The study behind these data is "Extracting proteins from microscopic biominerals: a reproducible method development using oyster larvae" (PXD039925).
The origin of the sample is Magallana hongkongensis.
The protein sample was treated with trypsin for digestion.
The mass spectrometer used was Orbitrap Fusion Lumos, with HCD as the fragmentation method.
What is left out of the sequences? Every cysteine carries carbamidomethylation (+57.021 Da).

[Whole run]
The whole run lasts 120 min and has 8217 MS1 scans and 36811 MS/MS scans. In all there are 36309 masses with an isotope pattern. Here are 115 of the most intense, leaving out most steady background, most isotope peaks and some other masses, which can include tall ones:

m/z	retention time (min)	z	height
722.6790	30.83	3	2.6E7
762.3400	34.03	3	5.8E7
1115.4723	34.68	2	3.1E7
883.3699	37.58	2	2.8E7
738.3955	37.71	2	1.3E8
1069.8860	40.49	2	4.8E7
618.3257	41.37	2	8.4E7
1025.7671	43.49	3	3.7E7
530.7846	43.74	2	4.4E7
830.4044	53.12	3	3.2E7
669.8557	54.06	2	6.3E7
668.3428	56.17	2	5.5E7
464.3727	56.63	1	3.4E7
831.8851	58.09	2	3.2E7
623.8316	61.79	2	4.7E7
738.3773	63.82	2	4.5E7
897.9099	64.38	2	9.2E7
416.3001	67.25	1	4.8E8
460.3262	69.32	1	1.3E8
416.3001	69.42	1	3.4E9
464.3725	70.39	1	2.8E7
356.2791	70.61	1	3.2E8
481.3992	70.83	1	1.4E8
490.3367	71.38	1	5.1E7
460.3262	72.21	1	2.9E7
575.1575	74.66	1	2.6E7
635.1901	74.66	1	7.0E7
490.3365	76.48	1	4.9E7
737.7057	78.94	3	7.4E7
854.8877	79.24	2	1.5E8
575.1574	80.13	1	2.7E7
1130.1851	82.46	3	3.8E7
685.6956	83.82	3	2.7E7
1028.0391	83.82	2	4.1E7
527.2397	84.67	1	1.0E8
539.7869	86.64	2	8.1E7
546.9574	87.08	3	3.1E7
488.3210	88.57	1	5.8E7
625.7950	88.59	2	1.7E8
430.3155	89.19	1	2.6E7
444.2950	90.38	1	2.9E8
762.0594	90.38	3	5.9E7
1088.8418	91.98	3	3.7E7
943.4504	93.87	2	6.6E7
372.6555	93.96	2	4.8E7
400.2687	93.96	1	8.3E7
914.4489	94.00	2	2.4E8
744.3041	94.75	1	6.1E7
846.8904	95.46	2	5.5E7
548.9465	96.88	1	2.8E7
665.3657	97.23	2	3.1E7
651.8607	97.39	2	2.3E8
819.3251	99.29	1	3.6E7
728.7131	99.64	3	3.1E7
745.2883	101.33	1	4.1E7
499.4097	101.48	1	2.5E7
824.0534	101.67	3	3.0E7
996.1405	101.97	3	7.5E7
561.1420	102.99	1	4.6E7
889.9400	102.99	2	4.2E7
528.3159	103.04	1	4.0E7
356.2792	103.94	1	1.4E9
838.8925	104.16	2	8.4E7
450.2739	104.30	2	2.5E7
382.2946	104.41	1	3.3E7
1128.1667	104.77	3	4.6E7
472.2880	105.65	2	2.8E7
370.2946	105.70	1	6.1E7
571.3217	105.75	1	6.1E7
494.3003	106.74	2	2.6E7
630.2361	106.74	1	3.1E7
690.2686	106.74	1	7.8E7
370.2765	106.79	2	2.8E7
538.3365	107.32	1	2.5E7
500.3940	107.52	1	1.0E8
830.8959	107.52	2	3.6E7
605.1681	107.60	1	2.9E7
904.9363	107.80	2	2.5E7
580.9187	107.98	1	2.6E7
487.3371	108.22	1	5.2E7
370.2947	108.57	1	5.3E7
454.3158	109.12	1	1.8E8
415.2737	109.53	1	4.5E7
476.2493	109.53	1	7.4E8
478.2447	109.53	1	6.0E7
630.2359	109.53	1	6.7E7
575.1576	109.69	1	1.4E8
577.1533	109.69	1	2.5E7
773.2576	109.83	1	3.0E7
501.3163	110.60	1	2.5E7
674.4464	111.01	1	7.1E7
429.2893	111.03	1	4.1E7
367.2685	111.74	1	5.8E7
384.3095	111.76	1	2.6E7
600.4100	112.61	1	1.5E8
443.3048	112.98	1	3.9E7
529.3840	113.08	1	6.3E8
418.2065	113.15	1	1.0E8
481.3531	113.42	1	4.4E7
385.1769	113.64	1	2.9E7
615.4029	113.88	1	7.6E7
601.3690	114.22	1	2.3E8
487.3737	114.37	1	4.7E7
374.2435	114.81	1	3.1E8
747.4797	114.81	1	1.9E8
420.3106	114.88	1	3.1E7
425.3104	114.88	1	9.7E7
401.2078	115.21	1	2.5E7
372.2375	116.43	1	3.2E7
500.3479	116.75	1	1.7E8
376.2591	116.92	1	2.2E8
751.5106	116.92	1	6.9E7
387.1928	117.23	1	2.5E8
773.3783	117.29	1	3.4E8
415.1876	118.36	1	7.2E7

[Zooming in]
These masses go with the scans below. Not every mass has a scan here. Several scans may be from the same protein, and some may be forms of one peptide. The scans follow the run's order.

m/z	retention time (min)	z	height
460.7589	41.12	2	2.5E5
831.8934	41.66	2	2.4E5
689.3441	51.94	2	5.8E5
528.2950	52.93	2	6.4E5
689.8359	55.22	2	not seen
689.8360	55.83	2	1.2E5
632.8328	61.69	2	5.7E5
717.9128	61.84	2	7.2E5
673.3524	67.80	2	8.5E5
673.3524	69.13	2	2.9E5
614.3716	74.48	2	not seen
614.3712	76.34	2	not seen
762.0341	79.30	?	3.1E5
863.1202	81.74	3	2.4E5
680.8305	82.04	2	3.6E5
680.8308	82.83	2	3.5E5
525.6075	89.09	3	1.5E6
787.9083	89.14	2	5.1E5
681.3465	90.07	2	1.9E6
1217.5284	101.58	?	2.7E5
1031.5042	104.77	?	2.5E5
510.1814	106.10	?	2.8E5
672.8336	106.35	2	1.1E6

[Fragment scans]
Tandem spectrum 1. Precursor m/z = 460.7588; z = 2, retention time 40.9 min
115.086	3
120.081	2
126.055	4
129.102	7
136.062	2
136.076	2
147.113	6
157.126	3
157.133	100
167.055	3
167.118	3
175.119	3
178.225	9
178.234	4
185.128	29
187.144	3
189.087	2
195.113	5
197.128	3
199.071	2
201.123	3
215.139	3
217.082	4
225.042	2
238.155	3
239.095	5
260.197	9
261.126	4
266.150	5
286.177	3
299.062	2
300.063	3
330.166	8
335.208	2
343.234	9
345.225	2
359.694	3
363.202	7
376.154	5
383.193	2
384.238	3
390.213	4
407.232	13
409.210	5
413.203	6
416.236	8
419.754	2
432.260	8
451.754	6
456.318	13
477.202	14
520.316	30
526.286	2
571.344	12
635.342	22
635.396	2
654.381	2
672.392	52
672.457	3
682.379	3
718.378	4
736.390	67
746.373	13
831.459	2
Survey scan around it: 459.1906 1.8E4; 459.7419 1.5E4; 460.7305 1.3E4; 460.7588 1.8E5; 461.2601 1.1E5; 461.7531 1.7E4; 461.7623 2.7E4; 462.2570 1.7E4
ID: ALTDIM[Oxidation]LK - high
Protein: Chitin-binding type-4 domain-containing protein (A0A8W8P0S3, Magallana gigas)
Peak annotations: 157.13 a2; 736.39 y6; 672.39 y6-CH4SO; 520.32 y4; 185.13 b2; 635.34 y5; 477.20 TDIM[Oxidation] internal; 456.32 y4-CH4SO; 407.23 y3; 571.34 y5-CH4SO; 343.23 y3-CH4SO; 260.20 y2; 416.24 y7-H2O++; 330.17 LTD internal; 129.10 y1-H2O; 147.11 y1; 451.75 parent-H2O++; 376.15 DIM[Oxidation] internal; 718.38 y6-H2O; 217.08 TD internal; 261.13 IM[Oxidation] internal; 215.14 LT internal; 187.14 LT-CO internal; 286.18 b3; 167.12 b2-H2O; 197.13 LT-H2O internal; 359.69 y6-H2O++; 383.19 b4-H2O; 831.46 y7-H2O; 199.07 TD-H2O internal; 189.09 TD-CO internal

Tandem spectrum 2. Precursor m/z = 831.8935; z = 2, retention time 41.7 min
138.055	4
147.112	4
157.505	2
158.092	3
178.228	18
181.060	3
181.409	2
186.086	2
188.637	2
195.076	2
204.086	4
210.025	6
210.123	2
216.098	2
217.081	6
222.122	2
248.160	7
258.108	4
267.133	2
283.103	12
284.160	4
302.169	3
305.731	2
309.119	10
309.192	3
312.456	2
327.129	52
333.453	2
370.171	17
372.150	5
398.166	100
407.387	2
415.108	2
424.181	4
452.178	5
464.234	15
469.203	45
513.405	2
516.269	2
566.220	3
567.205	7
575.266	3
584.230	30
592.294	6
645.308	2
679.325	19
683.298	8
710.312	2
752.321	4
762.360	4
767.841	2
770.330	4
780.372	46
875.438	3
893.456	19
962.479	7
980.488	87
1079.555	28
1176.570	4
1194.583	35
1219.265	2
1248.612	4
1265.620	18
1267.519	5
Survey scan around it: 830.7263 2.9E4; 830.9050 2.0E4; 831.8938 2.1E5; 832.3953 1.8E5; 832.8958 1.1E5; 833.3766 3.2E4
ID: [Gln->pyro-Glu]-QTNAADVSITSQSETK - high
Protein: Chitin-binding type-4 domain-containing protein (A0A8W8P0S3, Magallana gigas)
Peak annotations: 398.17 b4; 980.49 y9; 327.13 b3; 780.37 y7; 469.20 b5; 1194.58 y11; 584.23 b6; 1079.56 y10; 893.46 y8; 679.33 y6; 1265.62 y12; 370.17 a4; 464.23 y4; 309.12 b3-H2O; 683.30 b7; 567.21 b6-NH3; 962.48 y9-H2O; 248.16 y2; 592.29 y5; 217.08 SE internal; 452.18 b5-NH3; 372.15 NAAD internal; 762.36 y7-H2O; 770.33 b8; 147.11 y1; 284.16 SIT-H2O internal; 258.11 AAD internal; 1176.57 y11-H2O; 752.32 b8-H2O; 875.44 y8-H2O; 566.22 b6-H2O; 575.27 y5-NH3; 158.09 NA-CO internal; 302.17 SIT internal; 195.08 b2-H2O; 216.10 TN internal; 186.09 NA internal

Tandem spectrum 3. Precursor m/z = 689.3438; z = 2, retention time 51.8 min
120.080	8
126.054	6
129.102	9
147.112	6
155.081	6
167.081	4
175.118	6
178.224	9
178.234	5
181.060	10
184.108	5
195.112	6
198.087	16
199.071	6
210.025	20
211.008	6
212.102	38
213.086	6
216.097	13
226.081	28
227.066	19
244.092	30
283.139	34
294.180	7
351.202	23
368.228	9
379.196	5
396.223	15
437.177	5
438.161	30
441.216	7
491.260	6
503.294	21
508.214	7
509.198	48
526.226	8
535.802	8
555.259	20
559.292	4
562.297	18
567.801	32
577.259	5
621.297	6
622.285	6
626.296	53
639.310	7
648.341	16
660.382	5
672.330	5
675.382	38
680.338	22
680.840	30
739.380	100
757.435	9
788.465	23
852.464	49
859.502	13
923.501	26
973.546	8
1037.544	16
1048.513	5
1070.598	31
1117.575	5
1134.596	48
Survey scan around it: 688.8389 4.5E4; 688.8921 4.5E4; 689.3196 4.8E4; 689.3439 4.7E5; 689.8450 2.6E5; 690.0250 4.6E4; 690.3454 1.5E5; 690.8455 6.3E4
ID: QDPNAILANM[Oxidation]FK - high
Protein: Chitin-binding type-4 domain-containing protein (A0A8W8P0S3, Magallana gigas)
Peak annotations: 739.38 y6; 626.30 y5; 852.46 y7; 509.20 b5-NH3; 1134.60 y10; 212.10 PN internal; 675.38 y6-CH4SO; 283.14 PNA internal; 567.80 y10++; 1070.60 y10-CH4SO; 438.16 b4-NH3; 244.09 b2; 680.84 parent-H2O++ 13C; 226.08 b2-H2O; 923.50 y8; 788.47 y7-CH4SO; 680.34 parent-H2O++; 555.26 y4; 227.07 b2-NH3; 562.30 y5-CH4SO; 1037.54 y9; 396.22 PNAI internal; 216.10 a2; 859.50 y8-CH4SO; 129.10 y1-H2O; 535.80 y10-CH4SO++; 120.08 F immonium; 526.23 b5; 973.55 y9-CH4SO; 508.21 b5-H2O; 294.18 y2; 639.31 b6; 441.22 y3; 622.29 b6-NH3; 621.30 b6-H2O; 491.26 y4-CH4SO; 213.09 DP internal; 147.11 y1; 1117.58 y10-NH3; 184.11 PN-CO internal; 437.18 b4-H2O; 559.29 y10-NH3++

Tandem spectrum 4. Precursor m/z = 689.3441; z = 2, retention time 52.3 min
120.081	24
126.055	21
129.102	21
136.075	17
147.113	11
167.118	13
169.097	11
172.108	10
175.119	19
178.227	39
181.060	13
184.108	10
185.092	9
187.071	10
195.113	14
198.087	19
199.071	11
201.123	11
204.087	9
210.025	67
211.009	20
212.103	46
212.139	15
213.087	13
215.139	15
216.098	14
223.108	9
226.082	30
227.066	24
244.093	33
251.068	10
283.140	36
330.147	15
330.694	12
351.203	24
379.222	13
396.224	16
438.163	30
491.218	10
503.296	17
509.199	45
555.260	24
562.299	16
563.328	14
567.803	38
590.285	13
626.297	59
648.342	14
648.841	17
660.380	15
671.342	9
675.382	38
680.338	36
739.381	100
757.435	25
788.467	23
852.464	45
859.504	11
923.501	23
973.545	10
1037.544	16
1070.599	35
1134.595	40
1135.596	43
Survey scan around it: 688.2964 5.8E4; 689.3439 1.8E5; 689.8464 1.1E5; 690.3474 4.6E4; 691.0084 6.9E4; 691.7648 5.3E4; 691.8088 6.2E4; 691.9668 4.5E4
Same precursor as scan 3 and at about the same time. The peaks in common include scan 3's y4, y5, y6, y7, y8, y9, y10 and y10++.
ID: QDPNAILANM[Oxidation]FK - high
Protein: Chitin-binding type-4 domain-containing protein (A0A8W8P0S3, Magallana gigas)
Peak annotations: 739.38 y6; 626.30 y5; 212.10 PN internal; 852.46 y7; 509.20 b5-NH3; 1135.60 y10 13C; 1134.60 y10; 675.38 y6-CH4SO; 567.80 y10++; 283.14 PNA internal; 680.34 parent-H2O++; 1070.60 y10-CH4SO; 244.09 b2; 226.08 b2-H2O; 438.16 b4-NH3; 120.08 F immonium; 555.26 y4; 227.07 b2-NH3; 923.50 y8; 788.47 y7-CH4SO; 129.10 y1-H2O; 1037.54 y9; 562.30 y5-CH4SO; 396.22 PNAI internal; 216.10 a2; 213.09 DP internal; 147.11 y1; 859.50 y8-CH4SO; 184.11 PN-CO internal; 973.55 y9-CH4SO; 185.09 DP-CO internal

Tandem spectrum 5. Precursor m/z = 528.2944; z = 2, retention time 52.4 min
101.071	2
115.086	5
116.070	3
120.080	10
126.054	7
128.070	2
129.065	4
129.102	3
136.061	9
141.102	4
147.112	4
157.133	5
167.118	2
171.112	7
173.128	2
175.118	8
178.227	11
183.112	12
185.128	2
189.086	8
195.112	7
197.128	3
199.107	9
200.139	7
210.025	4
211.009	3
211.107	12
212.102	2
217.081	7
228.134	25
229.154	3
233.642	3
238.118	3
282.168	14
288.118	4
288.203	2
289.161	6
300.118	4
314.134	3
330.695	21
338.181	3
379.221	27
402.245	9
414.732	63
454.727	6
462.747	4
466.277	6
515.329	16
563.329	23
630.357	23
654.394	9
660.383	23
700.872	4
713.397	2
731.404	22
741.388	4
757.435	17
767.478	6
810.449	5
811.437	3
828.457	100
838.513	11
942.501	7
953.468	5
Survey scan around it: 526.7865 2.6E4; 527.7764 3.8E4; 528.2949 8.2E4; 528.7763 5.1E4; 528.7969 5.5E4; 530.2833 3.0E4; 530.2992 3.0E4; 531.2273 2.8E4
ID: INPTDLLNR - high
Protein: Chitin-binding type-4 domain-containing protein (A0A8W8P0S3, Magallana gigas)
Peak annotations: 828.46 y7; 414.73 y7++; 228.13 b2; 630.36 y5; 731.40 y6; 515.33 y4; 211.11 b2-NH3; 402.25 y3; 199.11 PT internal; 175.12 y1; 189.09 TD-CO internal; 217.08 TD internal; 200.14 a2; 942.50 y8; 171.11 PT-CO internal; 289.16 y2; 810.45 y7-H2O; 462.75 y8-H2O++; 314.13 PTD internal; 811.44 y7-NH3; 212.10 NP internal; 713.40 y6-H2O

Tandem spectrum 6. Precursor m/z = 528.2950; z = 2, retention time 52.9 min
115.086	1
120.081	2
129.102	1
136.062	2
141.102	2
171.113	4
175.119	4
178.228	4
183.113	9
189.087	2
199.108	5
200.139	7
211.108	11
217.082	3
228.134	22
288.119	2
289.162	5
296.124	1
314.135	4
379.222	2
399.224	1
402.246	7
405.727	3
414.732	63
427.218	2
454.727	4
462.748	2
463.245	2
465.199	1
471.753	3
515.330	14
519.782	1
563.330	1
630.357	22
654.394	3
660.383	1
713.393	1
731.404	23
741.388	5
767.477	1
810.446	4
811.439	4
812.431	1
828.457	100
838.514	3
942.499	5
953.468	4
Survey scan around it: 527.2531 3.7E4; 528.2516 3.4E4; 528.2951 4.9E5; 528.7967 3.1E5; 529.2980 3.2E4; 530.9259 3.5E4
Same precursor as scan 5 and at about the same time. Shared peaks include scan 5's y2, y3, y4, y5, y6, y7, y7++ and y8.
ID: INPTDLLNR - high
Protein: Chitin-binding type-4 domain-containing protein (A0A8W8P0S3, Magallana gigas)
Peak annotations: 828.46 y7; 414.73 y7++; 731.40 y6; 228.13 b2; 630.36 y5; 515.33 y4; 211.11 b2-NH3; 402.25 y3; 200.14 a2; 199.11 PT internal; 289.16 y2; 942.50 y8; 171.11 PT-CO internal; 175.12 y1; 810.45 y7-H2O; 314.14 PTD internal; 471.75 y8++; 405.73 y7-H2O++; 217.08 TD internal; 463.25 y8-NH3++; 462.75 y8-H2O++; 427.22 PTDL internal; 189.09 TD-CO internal; 713.39 y6-H2O; 519.78 parent-NH3++; 296.12 PTD-H2O internal

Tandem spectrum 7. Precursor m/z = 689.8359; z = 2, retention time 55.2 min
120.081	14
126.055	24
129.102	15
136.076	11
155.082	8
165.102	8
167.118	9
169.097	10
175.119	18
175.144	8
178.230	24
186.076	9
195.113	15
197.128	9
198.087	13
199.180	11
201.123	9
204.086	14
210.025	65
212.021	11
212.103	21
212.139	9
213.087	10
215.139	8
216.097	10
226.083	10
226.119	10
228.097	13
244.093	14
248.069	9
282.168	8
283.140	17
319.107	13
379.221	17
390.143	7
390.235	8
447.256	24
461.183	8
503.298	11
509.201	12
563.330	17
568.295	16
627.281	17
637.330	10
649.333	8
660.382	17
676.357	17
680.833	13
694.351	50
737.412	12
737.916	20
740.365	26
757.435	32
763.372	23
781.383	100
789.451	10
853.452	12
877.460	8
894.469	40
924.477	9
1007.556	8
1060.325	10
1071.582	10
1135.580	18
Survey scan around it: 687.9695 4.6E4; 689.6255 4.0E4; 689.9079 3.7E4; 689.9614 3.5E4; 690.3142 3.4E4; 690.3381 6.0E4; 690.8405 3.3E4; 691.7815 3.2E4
Against scan 4, the neutral mass is about 0.98 Da heavier. The peaks in common include that scan's b2. Shifted by that mass, divided by the ion's charge: scan 4's y5 to 627.28, y6 to 740.37, y7 to 853.45, y10 to 1135.58, y10++ to 568.30.
ID: QDPNAILAN[Deamidated]M[Oxidation]FK - fairly high
Protein: Chitin-binding type-4 domain-containing protein (A0A8W8P0S3, Magallana gigas)
Peak annotations: 740.37 y6; 1135.58 y10; 627.28 y5; 568.30 y10++; 129.10 y1-H2O; 120.08 F immonium; 244.09 b2; 680.83 parent-H2O++; 853.45 y7; 509.20 b5-NH3; 226.08 b2-H2O; 789.45 y7-CH4SO; 1071.58 y10-CH4SO; 216.10 a2

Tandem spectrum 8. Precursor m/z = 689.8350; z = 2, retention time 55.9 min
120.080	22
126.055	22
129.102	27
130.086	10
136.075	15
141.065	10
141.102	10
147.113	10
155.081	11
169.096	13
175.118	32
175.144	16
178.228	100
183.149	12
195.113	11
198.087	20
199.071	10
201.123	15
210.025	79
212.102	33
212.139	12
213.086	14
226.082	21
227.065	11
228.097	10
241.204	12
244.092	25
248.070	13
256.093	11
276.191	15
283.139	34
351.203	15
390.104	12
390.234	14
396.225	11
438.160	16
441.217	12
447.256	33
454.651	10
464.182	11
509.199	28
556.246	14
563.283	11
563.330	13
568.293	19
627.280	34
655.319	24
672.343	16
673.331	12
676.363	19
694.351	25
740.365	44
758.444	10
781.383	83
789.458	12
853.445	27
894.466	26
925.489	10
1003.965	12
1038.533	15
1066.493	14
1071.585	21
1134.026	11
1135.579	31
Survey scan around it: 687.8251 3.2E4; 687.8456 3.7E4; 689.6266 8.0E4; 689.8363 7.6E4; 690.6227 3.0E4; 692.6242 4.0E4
Same precursor as scan 7. Recurring here: that scan's b2, y5, y6, y7, y10 and y10++.
ID: QDPNAILAN[Deamidated]M[Oxidation]FK - high
Protein: Chitin-binding type-4 domain-containing protein (A0A8W8P0S3, Magallana gigas)
Peak annotations: 740.37 y6; 283.14 PNA internal; 627.28 y5; 1135.58 y10; 509.20 b5-NH3; 129.10 y1-H2O; 853.45 y7; 244.09 b2; 120.08 F immonium; 226.08 b2-H2O; 1071.59 y10-CH4SO; 676.36 y6-CH4SO; 568.29 y10++; 438.16 b4-NH3; 1038.53 y9; 556.25 y4; 441.22 y3; 396.23 PNAI internal; 563.28 y5-CH4SO; 227.07 b2-NH3; 147.11 y1; 130.09 y1-NH3

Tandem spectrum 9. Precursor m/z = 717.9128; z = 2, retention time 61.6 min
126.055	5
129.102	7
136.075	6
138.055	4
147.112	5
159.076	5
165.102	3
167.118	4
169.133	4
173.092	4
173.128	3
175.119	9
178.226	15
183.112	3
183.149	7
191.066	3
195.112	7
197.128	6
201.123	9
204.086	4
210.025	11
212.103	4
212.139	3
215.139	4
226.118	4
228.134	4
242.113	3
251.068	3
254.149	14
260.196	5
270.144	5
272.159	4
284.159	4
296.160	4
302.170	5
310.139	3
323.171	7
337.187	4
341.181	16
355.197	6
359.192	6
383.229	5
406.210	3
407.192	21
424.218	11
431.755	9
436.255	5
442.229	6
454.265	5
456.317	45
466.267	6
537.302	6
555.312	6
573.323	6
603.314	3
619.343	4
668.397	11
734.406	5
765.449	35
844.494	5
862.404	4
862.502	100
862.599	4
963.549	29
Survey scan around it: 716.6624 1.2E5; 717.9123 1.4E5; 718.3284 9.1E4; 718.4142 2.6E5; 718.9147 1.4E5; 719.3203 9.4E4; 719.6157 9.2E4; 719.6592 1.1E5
ID: ASLSLTPPPDPVIK - high
Protein: Chitin-binding type-4 domain-containing protein (A0A8W8P0S3, Magallana gigas)
Peak annotations: 862.50 y8; 456.32 y4; 765.45 y7; 963.55 y9; 407.19 PPPD internal; 341.18 b4-H2O; 254.15 b3-H2O; 668.40 y6; 431.76 y8++; 201.12 SL internal; 129.10 y1-H2O; 195.11 PP internal; 197.13 PV internal; 555.31 b6-H2O; 573.32 b6; 359.19 b4; 383.23 y7++; 844.49 y8-H2O; 159.08 b2; 302.17 SLT internal; 260.20 y2; 147.11 y1; 454.27 b5-H2O; 215.14 LT internal; 619.34 PPDPVI internal; 167.12 PP-CO internal; 284.16 SLT-H2O internal; 272.16 b3; 169.13 PV-CO internal; 296.16 TPP internal; 183.11 SL-H2O internal; 173.13 SL-CO internal; 310.14 PPD internal; 603.31 PPPDPV internal

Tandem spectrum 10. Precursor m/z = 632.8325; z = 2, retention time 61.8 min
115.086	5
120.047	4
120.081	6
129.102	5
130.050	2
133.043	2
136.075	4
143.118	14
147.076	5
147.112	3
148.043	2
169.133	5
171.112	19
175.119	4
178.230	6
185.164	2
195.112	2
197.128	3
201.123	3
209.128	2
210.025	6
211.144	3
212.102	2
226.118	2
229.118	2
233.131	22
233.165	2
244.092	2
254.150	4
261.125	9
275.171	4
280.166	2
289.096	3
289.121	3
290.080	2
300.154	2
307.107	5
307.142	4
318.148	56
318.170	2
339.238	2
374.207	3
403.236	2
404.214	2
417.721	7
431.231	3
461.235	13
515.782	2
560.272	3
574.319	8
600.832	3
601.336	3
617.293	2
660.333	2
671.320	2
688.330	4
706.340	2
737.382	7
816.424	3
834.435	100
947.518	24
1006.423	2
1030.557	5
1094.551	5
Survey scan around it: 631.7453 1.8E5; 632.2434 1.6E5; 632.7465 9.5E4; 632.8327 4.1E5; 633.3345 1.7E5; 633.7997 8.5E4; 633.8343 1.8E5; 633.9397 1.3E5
ID: GIM[Oxidation]LPYLGEGAK - high
Protein: Chitin-binding type-4 domain-containing protein (A0A8W8P0S3, Magallana gigas)
Peak annotations: 834.44 y8; 318.15 b3; 947.52 y9; 233.13 IM[Oxidation]-CO internal; 171.11 b2; 143.12 a2; 461.24 y5; 261.13 IM[Oxidation] internal; 574.32 y6; 417.72 y8++; 737.38 y7; 1094.55 y10; 1030.56 y10-CH4SO; 129.10 y1-H2O; 275.17 y3; 254.15 b3-CH4SO; 136.08 Y immonium; 431.23 b4; 601.34 parent-CH4SO++ 13C; 147.11 y1; 201.12 y2-NH3; 560.27 PYLGE internal; 816.42 y8-H2O; 211.14 LP internal; 600.83 parent-CH4SO++; 374.21 IM[Oxidation]L internal; 403.24 a4; 404.21 y4; 300.15 LGE internal; 617.29 PYLGEG internal; 244.09 GEG internal

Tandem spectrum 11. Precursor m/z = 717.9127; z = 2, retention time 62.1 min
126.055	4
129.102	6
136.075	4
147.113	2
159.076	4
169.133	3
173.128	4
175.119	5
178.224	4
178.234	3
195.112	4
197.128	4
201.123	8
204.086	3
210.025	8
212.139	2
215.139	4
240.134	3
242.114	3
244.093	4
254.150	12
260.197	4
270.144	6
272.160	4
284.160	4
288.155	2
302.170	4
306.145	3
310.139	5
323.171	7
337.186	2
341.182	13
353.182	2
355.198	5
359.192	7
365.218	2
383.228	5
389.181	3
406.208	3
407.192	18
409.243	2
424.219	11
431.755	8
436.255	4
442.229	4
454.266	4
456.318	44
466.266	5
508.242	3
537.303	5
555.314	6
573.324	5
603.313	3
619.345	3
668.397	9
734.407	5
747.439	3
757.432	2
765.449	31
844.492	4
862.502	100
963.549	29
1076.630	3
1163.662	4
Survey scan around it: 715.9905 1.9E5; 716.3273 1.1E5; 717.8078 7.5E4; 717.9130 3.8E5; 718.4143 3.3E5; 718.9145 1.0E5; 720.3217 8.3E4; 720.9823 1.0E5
The same precursor as scan 9 and at about the same time. Recurring here: that scan's y2, y4, y6, y7, y7++, y8, y8++ and y9.
ID: ASLSLTPPPDPVIK - high
Protein: Chitin-binding type-4 domain-containing protein (A0A8W8P0S3, Magallana gigas)
Peak annotations: 862.50 y8; 456.32 y4; 765.45 y7; 963.55 y9; 407.19 PPPD internal; 341.18 b4-H2O; 254.15 b3-H2O; 668.40 y6; 201.12 SL internal; 431.76 y8++; 359.19 b4; 555.31 b6-H2O; 270.14 SLS-H2O internal; 129.10 y1-H2O; 573.32 b6; 383.23 y7++; 310.14 PPD internal; 302.17 SLT internal; 195.11 PP internal; 173.13 SL-CO internal; 272.16 b3; 215.14 LT internal; 1163.66 y11; 454.27 b5-H2O; 844.49 y8-H2O; 197.13 PV internal; 284.16 SLT-H2O internal; 260.20 y2; 159.08 b2; 169.13 PV-CO internal; 603.31 PPPDPV internal; 747.44 y7-H2O; 619.35 PPDPVI internal; 1076.63 y10; 147.11 y1; 409.24 LTPP internal; 288.16 SLS internal

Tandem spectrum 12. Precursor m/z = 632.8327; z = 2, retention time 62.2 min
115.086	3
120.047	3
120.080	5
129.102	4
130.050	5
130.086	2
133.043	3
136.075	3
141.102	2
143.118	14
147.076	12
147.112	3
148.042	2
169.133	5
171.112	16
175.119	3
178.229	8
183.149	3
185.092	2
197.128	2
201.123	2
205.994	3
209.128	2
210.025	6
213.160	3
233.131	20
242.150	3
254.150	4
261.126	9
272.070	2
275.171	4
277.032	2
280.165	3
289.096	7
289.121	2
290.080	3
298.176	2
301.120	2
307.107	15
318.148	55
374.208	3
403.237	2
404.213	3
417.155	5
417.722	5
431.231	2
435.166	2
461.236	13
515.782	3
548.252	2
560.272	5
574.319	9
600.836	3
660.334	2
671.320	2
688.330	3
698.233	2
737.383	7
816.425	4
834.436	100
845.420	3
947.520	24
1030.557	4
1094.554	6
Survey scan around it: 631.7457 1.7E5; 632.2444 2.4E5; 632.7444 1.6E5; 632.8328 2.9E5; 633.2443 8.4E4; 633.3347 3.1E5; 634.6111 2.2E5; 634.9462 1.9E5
Same precursor as scan 10 and at about the same time. Shared peaks include scan 10's y4, y5, y6, y7, y8, y8++, y9 and y10.
ID: GIM[Oxidation]LPYLGEGAK - high
Protein: Chitin-binding type-4 domain-containing protein (A0A8W8P0S3, Magallana gigas)
Peak annotations: 834.44 y8; 318.15 b3; 947.52 y9; 233.13 IM[Oxidation]-CO internal; 171.11 b2; 143.12 a2; 461.24 y5; 574.32 y6; 261.13 IM[Oxidation] internal; 737.38 y7; 1094.55 y10; 417.72 y8++; 560.27 PYLGE internal; 1030.56 y10-CH4SO; 816.43 y8-H2O; 254.15 b3-CH4SO; 129.10 y1-H2O; 275.17 y3; 374.21 IM[Oxidation]L internal; 147.11 y1; 600.84 parent-CH4SO++; 136.08 Y immonium; 404.21 y4; 431.23 b4; 403.24 a4; 201.12 y2-NH3; 130.09 y1-NH3

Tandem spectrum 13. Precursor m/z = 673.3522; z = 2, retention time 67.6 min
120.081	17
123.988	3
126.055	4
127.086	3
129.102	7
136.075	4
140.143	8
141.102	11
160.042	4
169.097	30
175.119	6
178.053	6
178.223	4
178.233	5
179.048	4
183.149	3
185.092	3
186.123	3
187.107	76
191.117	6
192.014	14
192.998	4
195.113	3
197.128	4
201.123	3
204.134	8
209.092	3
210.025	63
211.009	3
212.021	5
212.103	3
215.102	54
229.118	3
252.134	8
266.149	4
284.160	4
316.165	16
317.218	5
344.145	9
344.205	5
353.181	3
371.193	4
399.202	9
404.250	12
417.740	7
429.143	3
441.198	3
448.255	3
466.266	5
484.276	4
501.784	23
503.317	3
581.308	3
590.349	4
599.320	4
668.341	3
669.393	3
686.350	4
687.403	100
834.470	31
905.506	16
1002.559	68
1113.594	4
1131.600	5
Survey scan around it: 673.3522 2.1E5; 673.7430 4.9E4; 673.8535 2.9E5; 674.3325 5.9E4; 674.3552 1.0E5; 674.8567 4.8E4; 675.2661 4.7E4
ID: DVEPAFPSVSIGK - high
Protein: Chitin-binding type-4 domain-containing protein (A0A8W8P0S3, Magallana gigas)
Peak annotations: 687.40 y7; 187.11 a2; 1002.56 y10; 215.10 b2; 834.47 y8; 169.10 PA internal; 501.78 y10++; 120.08 F immonium; 905.51 y9; 316.17 PAF internal; 404.25 y4; 141.10 PA-CO internal; 344.15 b3; 204.13 y2; 129.10 y1-H2O; 417.74 y8++; 344.21 y7++; 1131.60 y11; 317.22 y3; 266.15 PSV-H2O internal; 371.19 PSVS internal; 590.35 y6; 599.32 PAFPSV internal; 1113.59 y11-H2O; 284.16 PSV internal; 484.28 PSVSI internal; 669.39 y7-H2O; 201.12 SI internal; 503.32 y5; 186.12 y2-H2O; 441.20 b4; 185.09 PS internal; 229.12 VE internal

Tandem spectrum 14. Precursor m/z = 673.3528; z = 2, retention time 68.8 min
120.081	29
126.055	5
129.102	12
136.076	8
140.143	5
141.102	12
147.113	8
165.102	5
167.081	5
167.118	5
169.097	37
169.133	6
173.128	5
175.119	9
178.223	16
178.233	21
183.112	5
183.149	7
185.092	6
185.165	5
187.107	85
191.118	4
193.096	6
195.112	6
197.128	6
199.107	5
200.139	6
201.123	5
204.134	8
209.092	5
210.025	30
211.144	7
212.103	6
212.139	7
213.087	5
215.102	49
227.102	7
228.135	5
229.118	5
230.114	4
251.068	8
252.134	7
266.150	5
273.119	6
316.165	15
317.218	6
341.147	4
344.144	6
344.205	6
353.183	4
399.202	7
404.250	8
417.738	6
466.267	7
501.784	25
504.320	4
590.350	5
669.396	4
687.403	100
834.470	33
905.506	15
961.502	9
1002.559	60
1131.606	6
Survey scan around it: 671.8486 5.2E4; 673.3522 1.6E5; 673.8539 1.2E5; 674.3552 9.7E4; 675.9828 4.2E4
Same precursor as scan 13. Shared peaks include that scan's y7, y7++, y8, y8++, y9, y10, y10++ and y11.
ID: DVEPAFPSVSIGK - high
Protein: Chitin-binding type-4 domain-containing protein (A0A8W8P0S3, Magallana gigas)
Peak annotations: 687.40 y7; 187.11 a2; 1002.56 y10; 215.10 b2; 169.10 PA internal; 834.47 y8; 120.08 F immonium; 501.78 y10++; 316.17 PAF internal; 905.51 y9; 141.10 PA-CO internal; 129.10 y1-H2O; 204.13 y2; 404.25 y4; 147.11 y1; 227.10 EP internal; 344.14 b3; 1131.61 y11; 185.09 PS internal; 417.74 y8++; 344.21 y7++; 317.22 y3; 201.12 SI internal; 167.08 PS-H2O internal; 229.12 VE internal; 199.11 EP-CO internal; 590.35 y6; 209.09 EP-H2O internal; 183.11 SI-H2O internal; 173.13 SI-CO internal; 669.40 y7-H2O

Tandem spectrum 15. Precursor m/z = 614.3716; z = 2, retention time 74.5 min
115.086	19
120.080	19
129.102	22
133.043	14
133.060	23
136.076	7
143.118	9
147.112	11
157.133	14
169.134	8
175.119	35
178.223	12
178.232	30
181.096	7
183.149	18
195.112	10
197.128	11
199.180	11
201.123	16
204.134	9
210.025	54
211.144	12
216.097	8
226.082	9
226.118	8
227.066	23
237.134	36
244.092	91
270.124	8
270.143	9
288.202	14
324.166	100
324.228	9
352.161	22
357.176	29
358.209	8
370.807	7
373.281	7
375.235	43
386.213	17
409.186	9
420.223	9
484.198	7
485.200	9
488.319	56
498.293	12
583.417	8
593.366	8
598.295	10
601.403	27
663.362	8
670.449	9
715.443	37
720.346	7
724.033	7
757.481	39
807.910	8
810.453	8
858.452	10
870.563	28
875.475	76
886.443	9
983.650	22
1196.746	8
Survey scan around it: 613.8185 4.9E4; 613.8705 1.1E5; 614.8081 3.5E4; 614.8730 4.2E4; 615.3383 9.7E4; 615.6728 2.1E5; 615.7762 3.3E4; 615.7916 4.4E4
ID: DQLISSPILIK as its M+1 isotope - high
Protein: Chitin-binding type-4 domain-containing protein (A0A8W8P0S3, Magallana gigas)
Peak annotations: 244.09 b2; 757.48 y7; 357.18 b3; 870.56 y8; 227.07 b2-NH3; 129.10 y1-H2O; 983.65 y9; 147.11 y1; 226.08 b2-H2O; 324.23 PIL internal; 670.45 y6; 583.42 y5; 216.10 a2; 373.28 y3

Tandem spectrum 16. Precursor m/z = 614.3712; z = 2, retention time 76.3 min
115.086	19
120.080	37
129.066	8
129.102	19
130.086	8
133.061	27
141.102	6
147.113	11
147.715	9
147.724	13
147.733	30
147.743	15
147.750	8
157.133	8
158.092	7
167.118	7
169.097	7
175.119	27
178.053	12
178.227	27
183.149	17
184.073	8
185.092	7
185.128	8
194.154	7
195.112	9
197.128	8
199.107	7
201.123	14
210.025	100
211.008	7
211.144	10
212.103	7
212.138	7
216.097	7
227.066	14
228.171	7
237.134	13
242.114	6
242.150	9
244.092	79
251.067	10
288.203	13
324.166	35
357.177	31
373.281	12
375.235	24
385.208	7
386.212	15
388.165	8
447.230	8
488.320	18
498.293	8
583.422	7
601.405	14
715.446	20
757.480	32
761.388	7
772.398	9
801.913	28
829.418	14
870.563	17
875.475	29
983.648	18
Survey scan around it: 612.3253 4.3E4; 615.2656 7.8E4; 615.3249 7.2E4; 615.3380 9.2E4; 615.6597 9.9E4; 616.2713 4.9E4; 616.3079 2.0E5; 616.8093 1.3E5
ID: DQLISSPILIK as its M+1 isotope - high
Protein: Chitin-binding type-4 domain-containing protein (A0A8W8P0S3, Magallana gigas)
Peak annotations: 244.09 b2; 757.48 y7; 357.18 b3; 129.10 y1-H2O; 983.65 y9; 870.56 y8; 227.07 b2-NH3; 373.28 y3; 147.11 y1; 130.09 y1-NH3; 385.21 ISSP internal; 216.10 a2; 583.42 y5

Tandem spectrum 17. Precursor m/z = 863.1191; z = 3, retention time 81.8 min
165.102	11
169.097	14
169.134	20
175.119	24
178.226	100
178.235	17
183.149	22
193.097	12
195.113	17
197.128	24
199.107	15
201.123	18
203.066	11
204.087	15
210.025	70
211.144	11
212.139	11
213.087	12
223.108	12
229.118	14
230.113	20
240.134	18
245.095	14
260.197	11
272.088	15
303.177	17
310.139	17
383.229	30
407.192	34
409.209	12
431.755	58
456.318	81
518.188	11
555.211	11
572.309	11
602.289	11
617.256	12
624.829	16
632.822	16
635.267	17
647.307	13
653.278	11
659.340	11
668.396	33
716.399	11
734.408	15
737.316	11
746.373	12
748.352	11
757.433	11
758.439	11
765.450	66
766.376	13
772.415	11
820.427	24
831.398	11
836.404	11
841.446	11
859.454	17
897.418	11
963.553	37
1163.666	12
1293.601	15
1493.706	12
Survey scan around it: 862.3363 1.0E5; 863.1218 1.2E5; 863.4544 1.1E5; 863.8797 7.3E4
Relative to scan 9, this peptide measures about 1152.52 Da heavier. The peaks in common include scan 9's y2, y4, y6, y7, y7++, y8++ and y9.
ID: SDSYTVISGDKASLSLTPPPDPVIK - fairly high
Protein: Chitin-binding type-4 domain-containing protein (A0A8W8P0S3, Magallana gigas)
Peak annotations: 456.32 y4; 765.45 y7; 431.76 y8++; 963.55 y9; 407.19 PPPD internal; 668.40 y6; 383.23 y7++; 635.27 b6-H2O; 310.14 PPD internal; 1293.60 b13-H2O; 272.09 b3-H2O; 647.31 b13-H2O++; 1493.71 b15-H2O; 409.21 PDPV internal; 1163.67 y11; 653.28 b6; 203.07 b2; 260.20 y2; 748.35 b7-H2O

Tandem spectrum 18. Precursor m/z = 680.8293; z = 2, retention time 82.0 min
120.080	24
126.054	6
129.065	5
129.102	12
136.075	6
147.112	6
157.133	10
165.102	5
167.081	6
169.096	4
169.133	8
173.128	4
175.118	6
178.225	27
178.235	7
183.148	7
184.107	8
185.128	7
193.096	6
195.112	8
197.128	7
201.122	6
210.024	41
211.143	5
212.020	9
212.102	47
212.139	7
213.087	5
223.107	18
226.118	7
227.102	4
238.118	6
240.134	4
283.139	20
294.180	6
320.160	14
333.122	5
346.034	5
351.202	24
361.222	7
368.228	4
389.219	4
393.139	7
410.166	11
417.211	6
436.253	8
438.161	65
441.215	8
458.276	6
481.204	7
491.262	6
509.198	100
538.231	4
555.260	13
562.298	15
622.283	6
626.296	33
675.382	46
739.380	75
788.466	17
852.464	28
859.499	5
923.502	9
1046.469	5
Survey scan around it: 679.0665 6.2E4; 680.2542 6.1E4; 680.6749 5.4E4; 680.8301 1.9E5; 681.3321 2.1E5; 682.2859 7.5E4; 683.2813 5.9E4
Relative to scan 3, the neutral mass is about 17.03 Da lighter. Shared peaks include that scan's y1, y2, y3, y4, y5, y6, y7 and y8. Shifted by that mass: that scan's b5 to 509.20, b6 to 622.28.
ID: [Gln->pyro-Glu]-QDPNAILANM[Oxidation]FK - high
Protein: Chitin-binding type-4 domain-containing protein (A0A8W8P0S3, Magallana gigas)
Peak annotations: 509.20 b5; 739.38 y6; 438.16 b4; 212.10 PN internal; 675.38 y6-CH4SO; 626.30 y5; 852.46 y7; 120.08 F immonium; 283.14 PNA internal; 788.47 y7-CH4SO; 562.30 y5-CH4SO; 555.26 y4; 129.10 y1-H2O; 410.17 a4; 157.13 AI-CO internal; 923.50 y8; 441.22 y3; 184.11 PN-CO internal; 481.20 a5; 185.13 AI internal; 622.28 b6; 294.18 y2; 491.26 y4-CH4SO; 147.11 y1; 333.12 ANM[Oxidation] internal; 859.50 y8-CH4SO; 213.09 DP internal; 538.23 y4-NH3

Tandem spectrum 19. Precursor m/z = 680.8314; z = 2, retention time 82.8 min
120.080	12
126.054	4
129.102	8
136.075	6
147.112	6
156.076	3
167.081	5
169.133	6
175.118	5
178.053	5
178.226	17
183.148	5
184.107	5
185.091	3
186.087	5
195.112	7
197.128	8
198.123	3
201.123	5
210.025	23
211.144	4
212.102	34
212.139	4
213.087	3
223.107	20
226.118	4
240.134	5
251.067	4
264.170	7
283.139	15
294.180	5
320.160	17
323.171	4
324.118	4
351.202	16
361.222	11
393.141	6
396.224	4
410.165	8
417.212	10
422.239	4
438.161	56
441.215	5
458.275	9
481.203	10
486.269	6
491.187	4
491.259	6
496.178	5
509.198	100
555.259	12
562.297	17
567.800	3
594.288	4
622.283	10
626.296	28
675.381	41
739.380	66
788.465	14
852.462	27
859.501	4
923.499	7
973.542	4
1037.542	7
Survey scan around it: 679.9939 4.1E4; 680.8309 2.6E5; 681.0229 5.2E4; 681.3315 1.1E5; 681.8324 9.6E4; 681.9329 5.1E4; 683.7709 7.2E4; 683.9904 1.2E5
The same precursor as scan 18. The peaks in common include scan 18's y1, y2, y3, y4, y5, y6, y7 and y8.
ID: [Gln->pyro-Glu]-QDPNAILANM[Oxidation]FK - high
Protein: Chitin-binding type-4 domain-containing protein (A0A8W8P0S3, Magallana gigas)
Peak annotations: 509.20 b5; 739.38 y6; 438.16 b4; 675.38 y6-CH4SO; 212.10 PN internal; 626.30 y5; 852.46 y7; 562.30 y5-CH4SO; 283.14 PNA internal; 788.47 y7-CH4SO; 555.26 y4; 120.08 F immonium; 622.28 b6; 481.20 a5; 410.17 a4; 129.10 y1-H2O; 923.50 y8; 1037.54 y9; 491.26 y4-CH4SO; 147.11 y1; 441.22 y3; 186.09 NA internal; 294.18 y2; 184.11 PN-CO internal; 594.29 a6; 324.12 b3; 973.54 y9-CH4SO; 491.19 b5-H2O; 859.50 y8-CH4SO; 396.22 PNAI internal; 213.09 DP internal; 567.80 y10++; 185.09 DP-CO internal

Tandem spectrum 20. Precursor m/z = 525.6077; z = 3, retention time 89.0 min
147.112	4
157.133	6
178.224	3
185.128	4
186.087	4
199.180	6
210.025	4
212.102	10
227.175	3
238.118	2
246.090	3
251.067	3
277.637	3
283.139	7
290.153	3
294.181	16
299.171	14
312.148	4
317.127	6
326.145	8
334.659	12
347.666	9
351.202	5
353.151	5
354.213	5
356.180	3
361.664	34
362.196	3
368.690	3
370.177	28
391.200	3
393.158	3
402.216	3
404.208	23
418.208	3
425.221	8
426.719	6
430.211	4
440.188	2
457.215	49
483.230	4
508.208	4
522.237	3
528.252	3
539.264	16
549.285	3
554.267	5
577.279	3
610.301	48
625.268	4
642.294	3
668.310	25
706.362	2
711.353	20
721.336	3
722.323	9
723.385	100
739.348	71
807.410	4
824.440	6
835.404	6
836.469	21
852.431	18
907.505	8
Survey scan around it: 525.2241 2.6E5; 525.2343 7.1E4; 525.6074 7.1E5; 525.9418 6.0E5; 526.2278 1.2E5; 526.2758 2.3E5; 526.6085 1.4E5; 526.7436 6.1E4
ID: GRQDPNAILANMFK - high
Protein: Chitin-binding type-4 domain-containing protein (A0A8W8P0S3, Magallana gigas)
Peak annotations: 723.39 y6; 739.35 b7; 457.22 b4; 610.30 y5; 361.66 b7-NH3++; 370.18 b7++; 668.31 b6; 836.47 y7; 711.35 a7; 852.43 b8; 539.26 y4; 294.18 y2; 299.17 NAI internal; 334.66 b6++; 212.10 PN internal; 722.32 b7-NH3; 326.15 b6-NH3++; 425.22 y3; 907.51 y8; 283.14 PNA internal; 317.13 ANM internal; 426.72 b8++; 824.44 a8; 199.18 IL-CO internal; 835.40 b8-NH3; 157.13 AI-CO internal; 554.27 b5; 147.11 y1; 186.09 NA internal; 185.13 AI internal; 430.21 LANM internal; 522.24 y4-NH3; 277.64 b5++; 227.18 IL internal; 362.20 y6++; 418.21 b8-NH3++; 393.16 NMF internal; 721.34 b7-H2O; 246.09 NM internal; 440.19 b4-NH3; 706.36 y6-NH3

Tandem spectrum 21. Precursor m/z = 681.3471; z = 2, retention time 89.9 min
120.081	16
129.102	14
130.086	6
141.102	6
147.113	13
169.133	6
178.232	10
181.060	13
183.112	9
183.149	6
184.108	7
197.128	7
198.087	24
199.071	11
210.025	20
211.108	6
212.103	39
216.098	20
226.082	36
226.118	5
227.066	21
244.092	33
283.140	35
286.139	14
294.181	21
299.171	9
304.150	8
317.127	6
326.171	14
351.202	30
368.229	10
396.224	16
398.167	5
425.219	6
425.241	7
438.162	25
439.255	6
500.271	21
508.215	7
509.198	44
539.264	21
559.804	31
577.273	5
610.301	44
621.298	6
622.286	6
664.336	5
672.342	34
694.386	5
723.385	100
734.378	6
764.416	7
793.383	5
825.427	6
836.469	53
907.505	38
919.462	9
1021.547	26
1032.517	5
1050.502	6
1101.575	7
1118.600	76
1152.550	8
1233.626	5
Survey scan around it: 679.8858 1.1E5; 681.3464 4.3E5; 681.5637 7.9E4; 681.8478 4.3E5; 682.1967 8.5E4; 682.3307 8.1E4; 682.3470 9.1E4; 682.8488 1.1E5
Compared with scan 3, this peptide measures about 15.99 Da lighter. Recurring here: that scan's b2, y1 and y2. Shifted by that mass: that scan's y3 to 425.22, y4 to 539.26, y5 to 610.30, y6 to 723.39, y7 to 836.47.
ID: QDPNAILANMFK - high
Protein: Chitin-binding type-4 domain-containing protein (A0A8W8P0S3, Magallana gigas)
Peak annotations: 723.39 y6; 1118.60 y10; 836.47 y7; 509.20 b5-NH3; 610.30 y5; 212.10 PN internal; 907.51 y8; 226.08 b2-H2O; 283.14 PNA internal; 672.34 parent-H2O++; 244.09 b2; 559.80 y10++; 1021.55 y9; 438.16 b4-NH3; 294.18 y2; 227.07 b2-NH3; 539.26 y4; 216.10 a2; 396.22 PNAI internal; 120.08 F immonium; 129.10 y1-H2O; 147.11 y1; 299.17 NAI internal; 919.46 b9-H2O; 1101.58 y10-NH3; 184.11 PN-CO internal; 508.22 b5-H2O; 425.22 y3; 622.29 b6-NH3; 1050.50 b10-H2O; 621.30 b6-H2O; 130.09 y1-NH3; 317.13 ANM internal; 734.38 b7-H2O; 1233.63 y11; 398.17 DPNA internal

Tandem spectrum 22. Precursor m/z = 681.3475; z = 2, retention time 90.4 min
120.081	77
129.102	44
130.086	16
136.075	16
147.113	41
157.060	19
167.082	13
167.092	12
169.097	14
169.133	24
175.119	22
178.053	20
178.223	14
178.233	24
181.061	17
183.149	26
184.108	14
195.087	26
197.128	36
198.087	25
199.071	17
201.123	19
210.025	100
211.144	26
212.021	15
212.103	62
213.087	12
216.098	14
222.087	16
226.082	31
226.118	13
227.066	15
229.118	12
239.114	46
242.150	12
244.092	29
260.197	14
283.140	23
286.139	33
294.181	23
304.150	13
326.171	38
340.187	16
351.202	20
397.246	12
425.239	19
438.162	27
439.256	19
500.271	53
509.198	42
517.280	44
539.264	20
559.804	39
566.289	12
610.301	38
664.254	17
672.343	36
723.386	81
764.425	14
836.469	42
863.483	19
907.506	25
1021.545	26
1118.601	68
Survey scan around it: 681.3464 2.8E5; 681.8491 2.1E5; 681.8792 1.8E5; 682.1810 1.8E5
Same precursor as scan 21 and at about the same time. Recurring here: scan 21's y4, y5, y6, y7, y8, y9, y10 and y10++.
ID: QDPNAILANMFK - high
Protein: Chitin-binding type-4 domain-containing protein (A0A8W8P0S3, Magallana gigas)
Peak annotations: 723.39 y6; 120.08 F immonium; 1118.60 y10; 129.10 y1-H2O; 836.47 y7; 509.20 b5-NH3; 147.11 y1; 559.80 y10++; 610.30 y5; 672.34 parent-H2O++; 226.08 b2-H2O; 244.09 b2; 438.16 b4-NH3; 1021.55 y9; 907.51 y8; 283.14 PNA internal; 294.18 y2; 539.26 y4; 130.09 y1-NH3; 227.07 b2-NH3; 216.10 a2

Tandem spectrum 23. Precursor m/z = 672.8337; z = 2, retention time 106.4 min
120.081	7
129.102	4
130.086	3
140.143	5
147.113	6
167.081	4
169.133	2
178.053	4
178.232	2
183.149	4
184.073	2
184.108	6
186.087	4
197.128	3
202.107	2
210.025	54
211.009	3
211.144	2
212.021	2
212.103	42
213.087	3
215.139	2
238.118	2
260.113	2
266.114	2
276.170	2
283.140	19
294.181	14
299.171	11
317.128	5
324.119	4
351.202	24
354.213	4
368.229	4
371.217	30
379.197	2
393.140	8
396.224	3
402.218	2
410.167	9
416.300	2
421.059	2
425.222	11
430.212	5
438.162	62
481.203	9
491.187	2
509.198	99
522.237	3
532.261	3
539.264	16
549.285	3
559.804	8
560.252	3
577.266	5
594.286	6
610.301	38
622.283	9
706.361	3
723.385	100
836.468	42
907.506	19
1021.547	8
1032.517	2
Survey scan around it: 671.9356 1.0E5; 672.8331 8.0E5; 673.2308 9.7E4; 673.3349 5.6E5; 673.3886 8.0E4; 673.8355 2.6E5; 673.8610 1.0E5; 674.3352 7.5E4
Compared with scan 18, this peptide measures about 15.99 Da lighter. The peaks in common include that scan's b4, b5, b6, y1 and y2. Moved by the same mass: that scan's y3 to 425.22, y4 to 539.26, y5 to 610.30, y6 to 723.39, y7 to 836.47.
ID: [Gln->pyro-Glu]-QDPNAILANMFK - high
Protein: Chitin-binding type-4 domain-containing protein (A0A8W8P0S3, Magallana gigas)
Peak annotations: 723.39 y6; 509.20 b5; 438.16 b4; 836.47 y7; 212.10 PN internal; 610.30 y5; 283.14 PNA internal; 907.51 y8; 539.26 y4; 294.18 y2; 299.17 NAI internal; 425.22 y3; 481.20 a5; 622.28 b6; 410.17 a4; 559.80 y10++; 1021.55 y9; 120.08 F immonium; 147.11 y1; 594.29 a6; 184.11 PN-CO internal; 317.13 ANM internal; 430.21 LANM internal; 324.12 b3; 129.10 y1-H2O; 186.09 NA internal; 522.24 y4-NH3; 396.22 PNAI internal; 130.09 y1-NH3; 706.36 y6-NH3; 213.09 DP internal; 276.17 y2-H2O; 491.19 b5-H2O

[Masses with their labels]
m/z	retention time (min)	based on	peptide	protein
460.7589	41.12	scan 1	ALTDIM[Oxidation]LK	Chitin-binding type-4 domain-containing protein (A0A8W8P0S3)
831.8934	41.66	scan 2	[Gln->pyro-Glu]-QTNAADVSITSQSETK	Chitin-binding type-4 domain-containing protein (A0A8W8P0S3)
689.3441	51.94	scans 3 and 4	QDPNAILANM[Oxidation]FK	Chitin-binding type-4 domain-containing protein (A0A8W8P0S3)
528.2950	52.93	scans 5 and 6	INPTDLLNR	Chitin-binding type-4 domain-containing protein (A0A8W8P0S3)
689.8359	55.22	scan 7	QDPNAILAN[Deamidated]M[Oxidation]FK	Chitin-binding type-4 domain-containing protein (A0A8W8P0S3)
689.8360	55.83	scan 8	QDPNAILAN[Deamidated]M[Oxidation]FK	Chitin-binding type-4 domain-containing protein (A0A8W8P0S3)
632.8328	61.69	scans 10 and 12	GIM[Oxidation]LPYLGEGAK	Chitin-binding type-4 domain-containing protein (A0A8W8P0S3)
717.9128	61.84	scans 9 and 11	ASLSLTPPPDPVIK	Chitin-binding type-4 domain-containing protein (A0A8W8P0S3)
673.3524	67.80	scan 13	DVEPAFPSVSIGK	Chitin-binding type-4 domain-containing protein (A0A8W8P0S3)
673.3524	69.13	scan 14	DVEPAFPSVSIGK	Chitin-binding type-4 domain-containing protein (A0A8W8P0S3)
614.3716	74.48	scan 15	DQLISSPILIK as its M+1 isotope	Chitin-binding type-4 domain-containing protein (A0A8W8P0S3)
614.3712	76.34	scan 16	DQLISSPILIK as its M+1 isotope	Chitin-binding type-4 domain-containing protein (A0A8W8P0S3)
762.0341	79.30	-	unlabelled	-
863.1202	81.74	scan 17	SDSYTVISGDKASLSLTPPPDPVIK	Chitin-binding type-4 domain-containing protein (A0A8W8P0S3)
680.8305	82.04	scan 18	[Gln->pyro-Glu]-QDPNAILANM[Oxidation]FK	Chitin-binding type-4 domain-containing protein (A0A8W8P0S3)
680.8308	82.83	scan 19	[Gln->pyro-Glu]-QDPNAILANM[Oxidation]FK	Chitin-binding type-4 domain-containing protein (A0A8W8P0S3)
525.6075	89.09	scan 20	GRQDPNAILANMFK	Chitin-binding type-4 domain-containing protein (A0A8W8P0S3)
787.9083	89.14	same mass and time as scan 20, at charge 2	GRQDPNAILANMFK	Chitin-binding type-4 domain-containing protein (A0A8W8P0S3)
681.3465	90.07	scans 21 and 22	QDPNAILANMFK	Chitin-binding type-4 domain-containing protein (A0A8W8P0S3)
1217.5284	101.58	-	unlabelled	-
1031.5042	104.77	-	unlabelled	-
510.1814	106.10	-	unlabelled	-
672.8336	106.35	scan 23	[Gln->pyro-Glu]-QDPNAILANMFK	Chitin-binding type-4 domain-containing protein (A0A8W8P0S3)

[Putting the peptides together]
- Scans 1, 2, 3, 4, 5, 6, 7, 8, 9, 10, 11, 12, 13, 14, 15, 16, 17, 18, 19, 20, 21, 22 and 23: 10 peptides of Chitin-binding type-4 domain-containing protein (A0A8W8P0S3, Magallana gigas). These scans cover residues 278-290, 296-307, 327-335, 692-707, 1180-1190, 1585-1609 and 1755-1776 of its 2699 residues.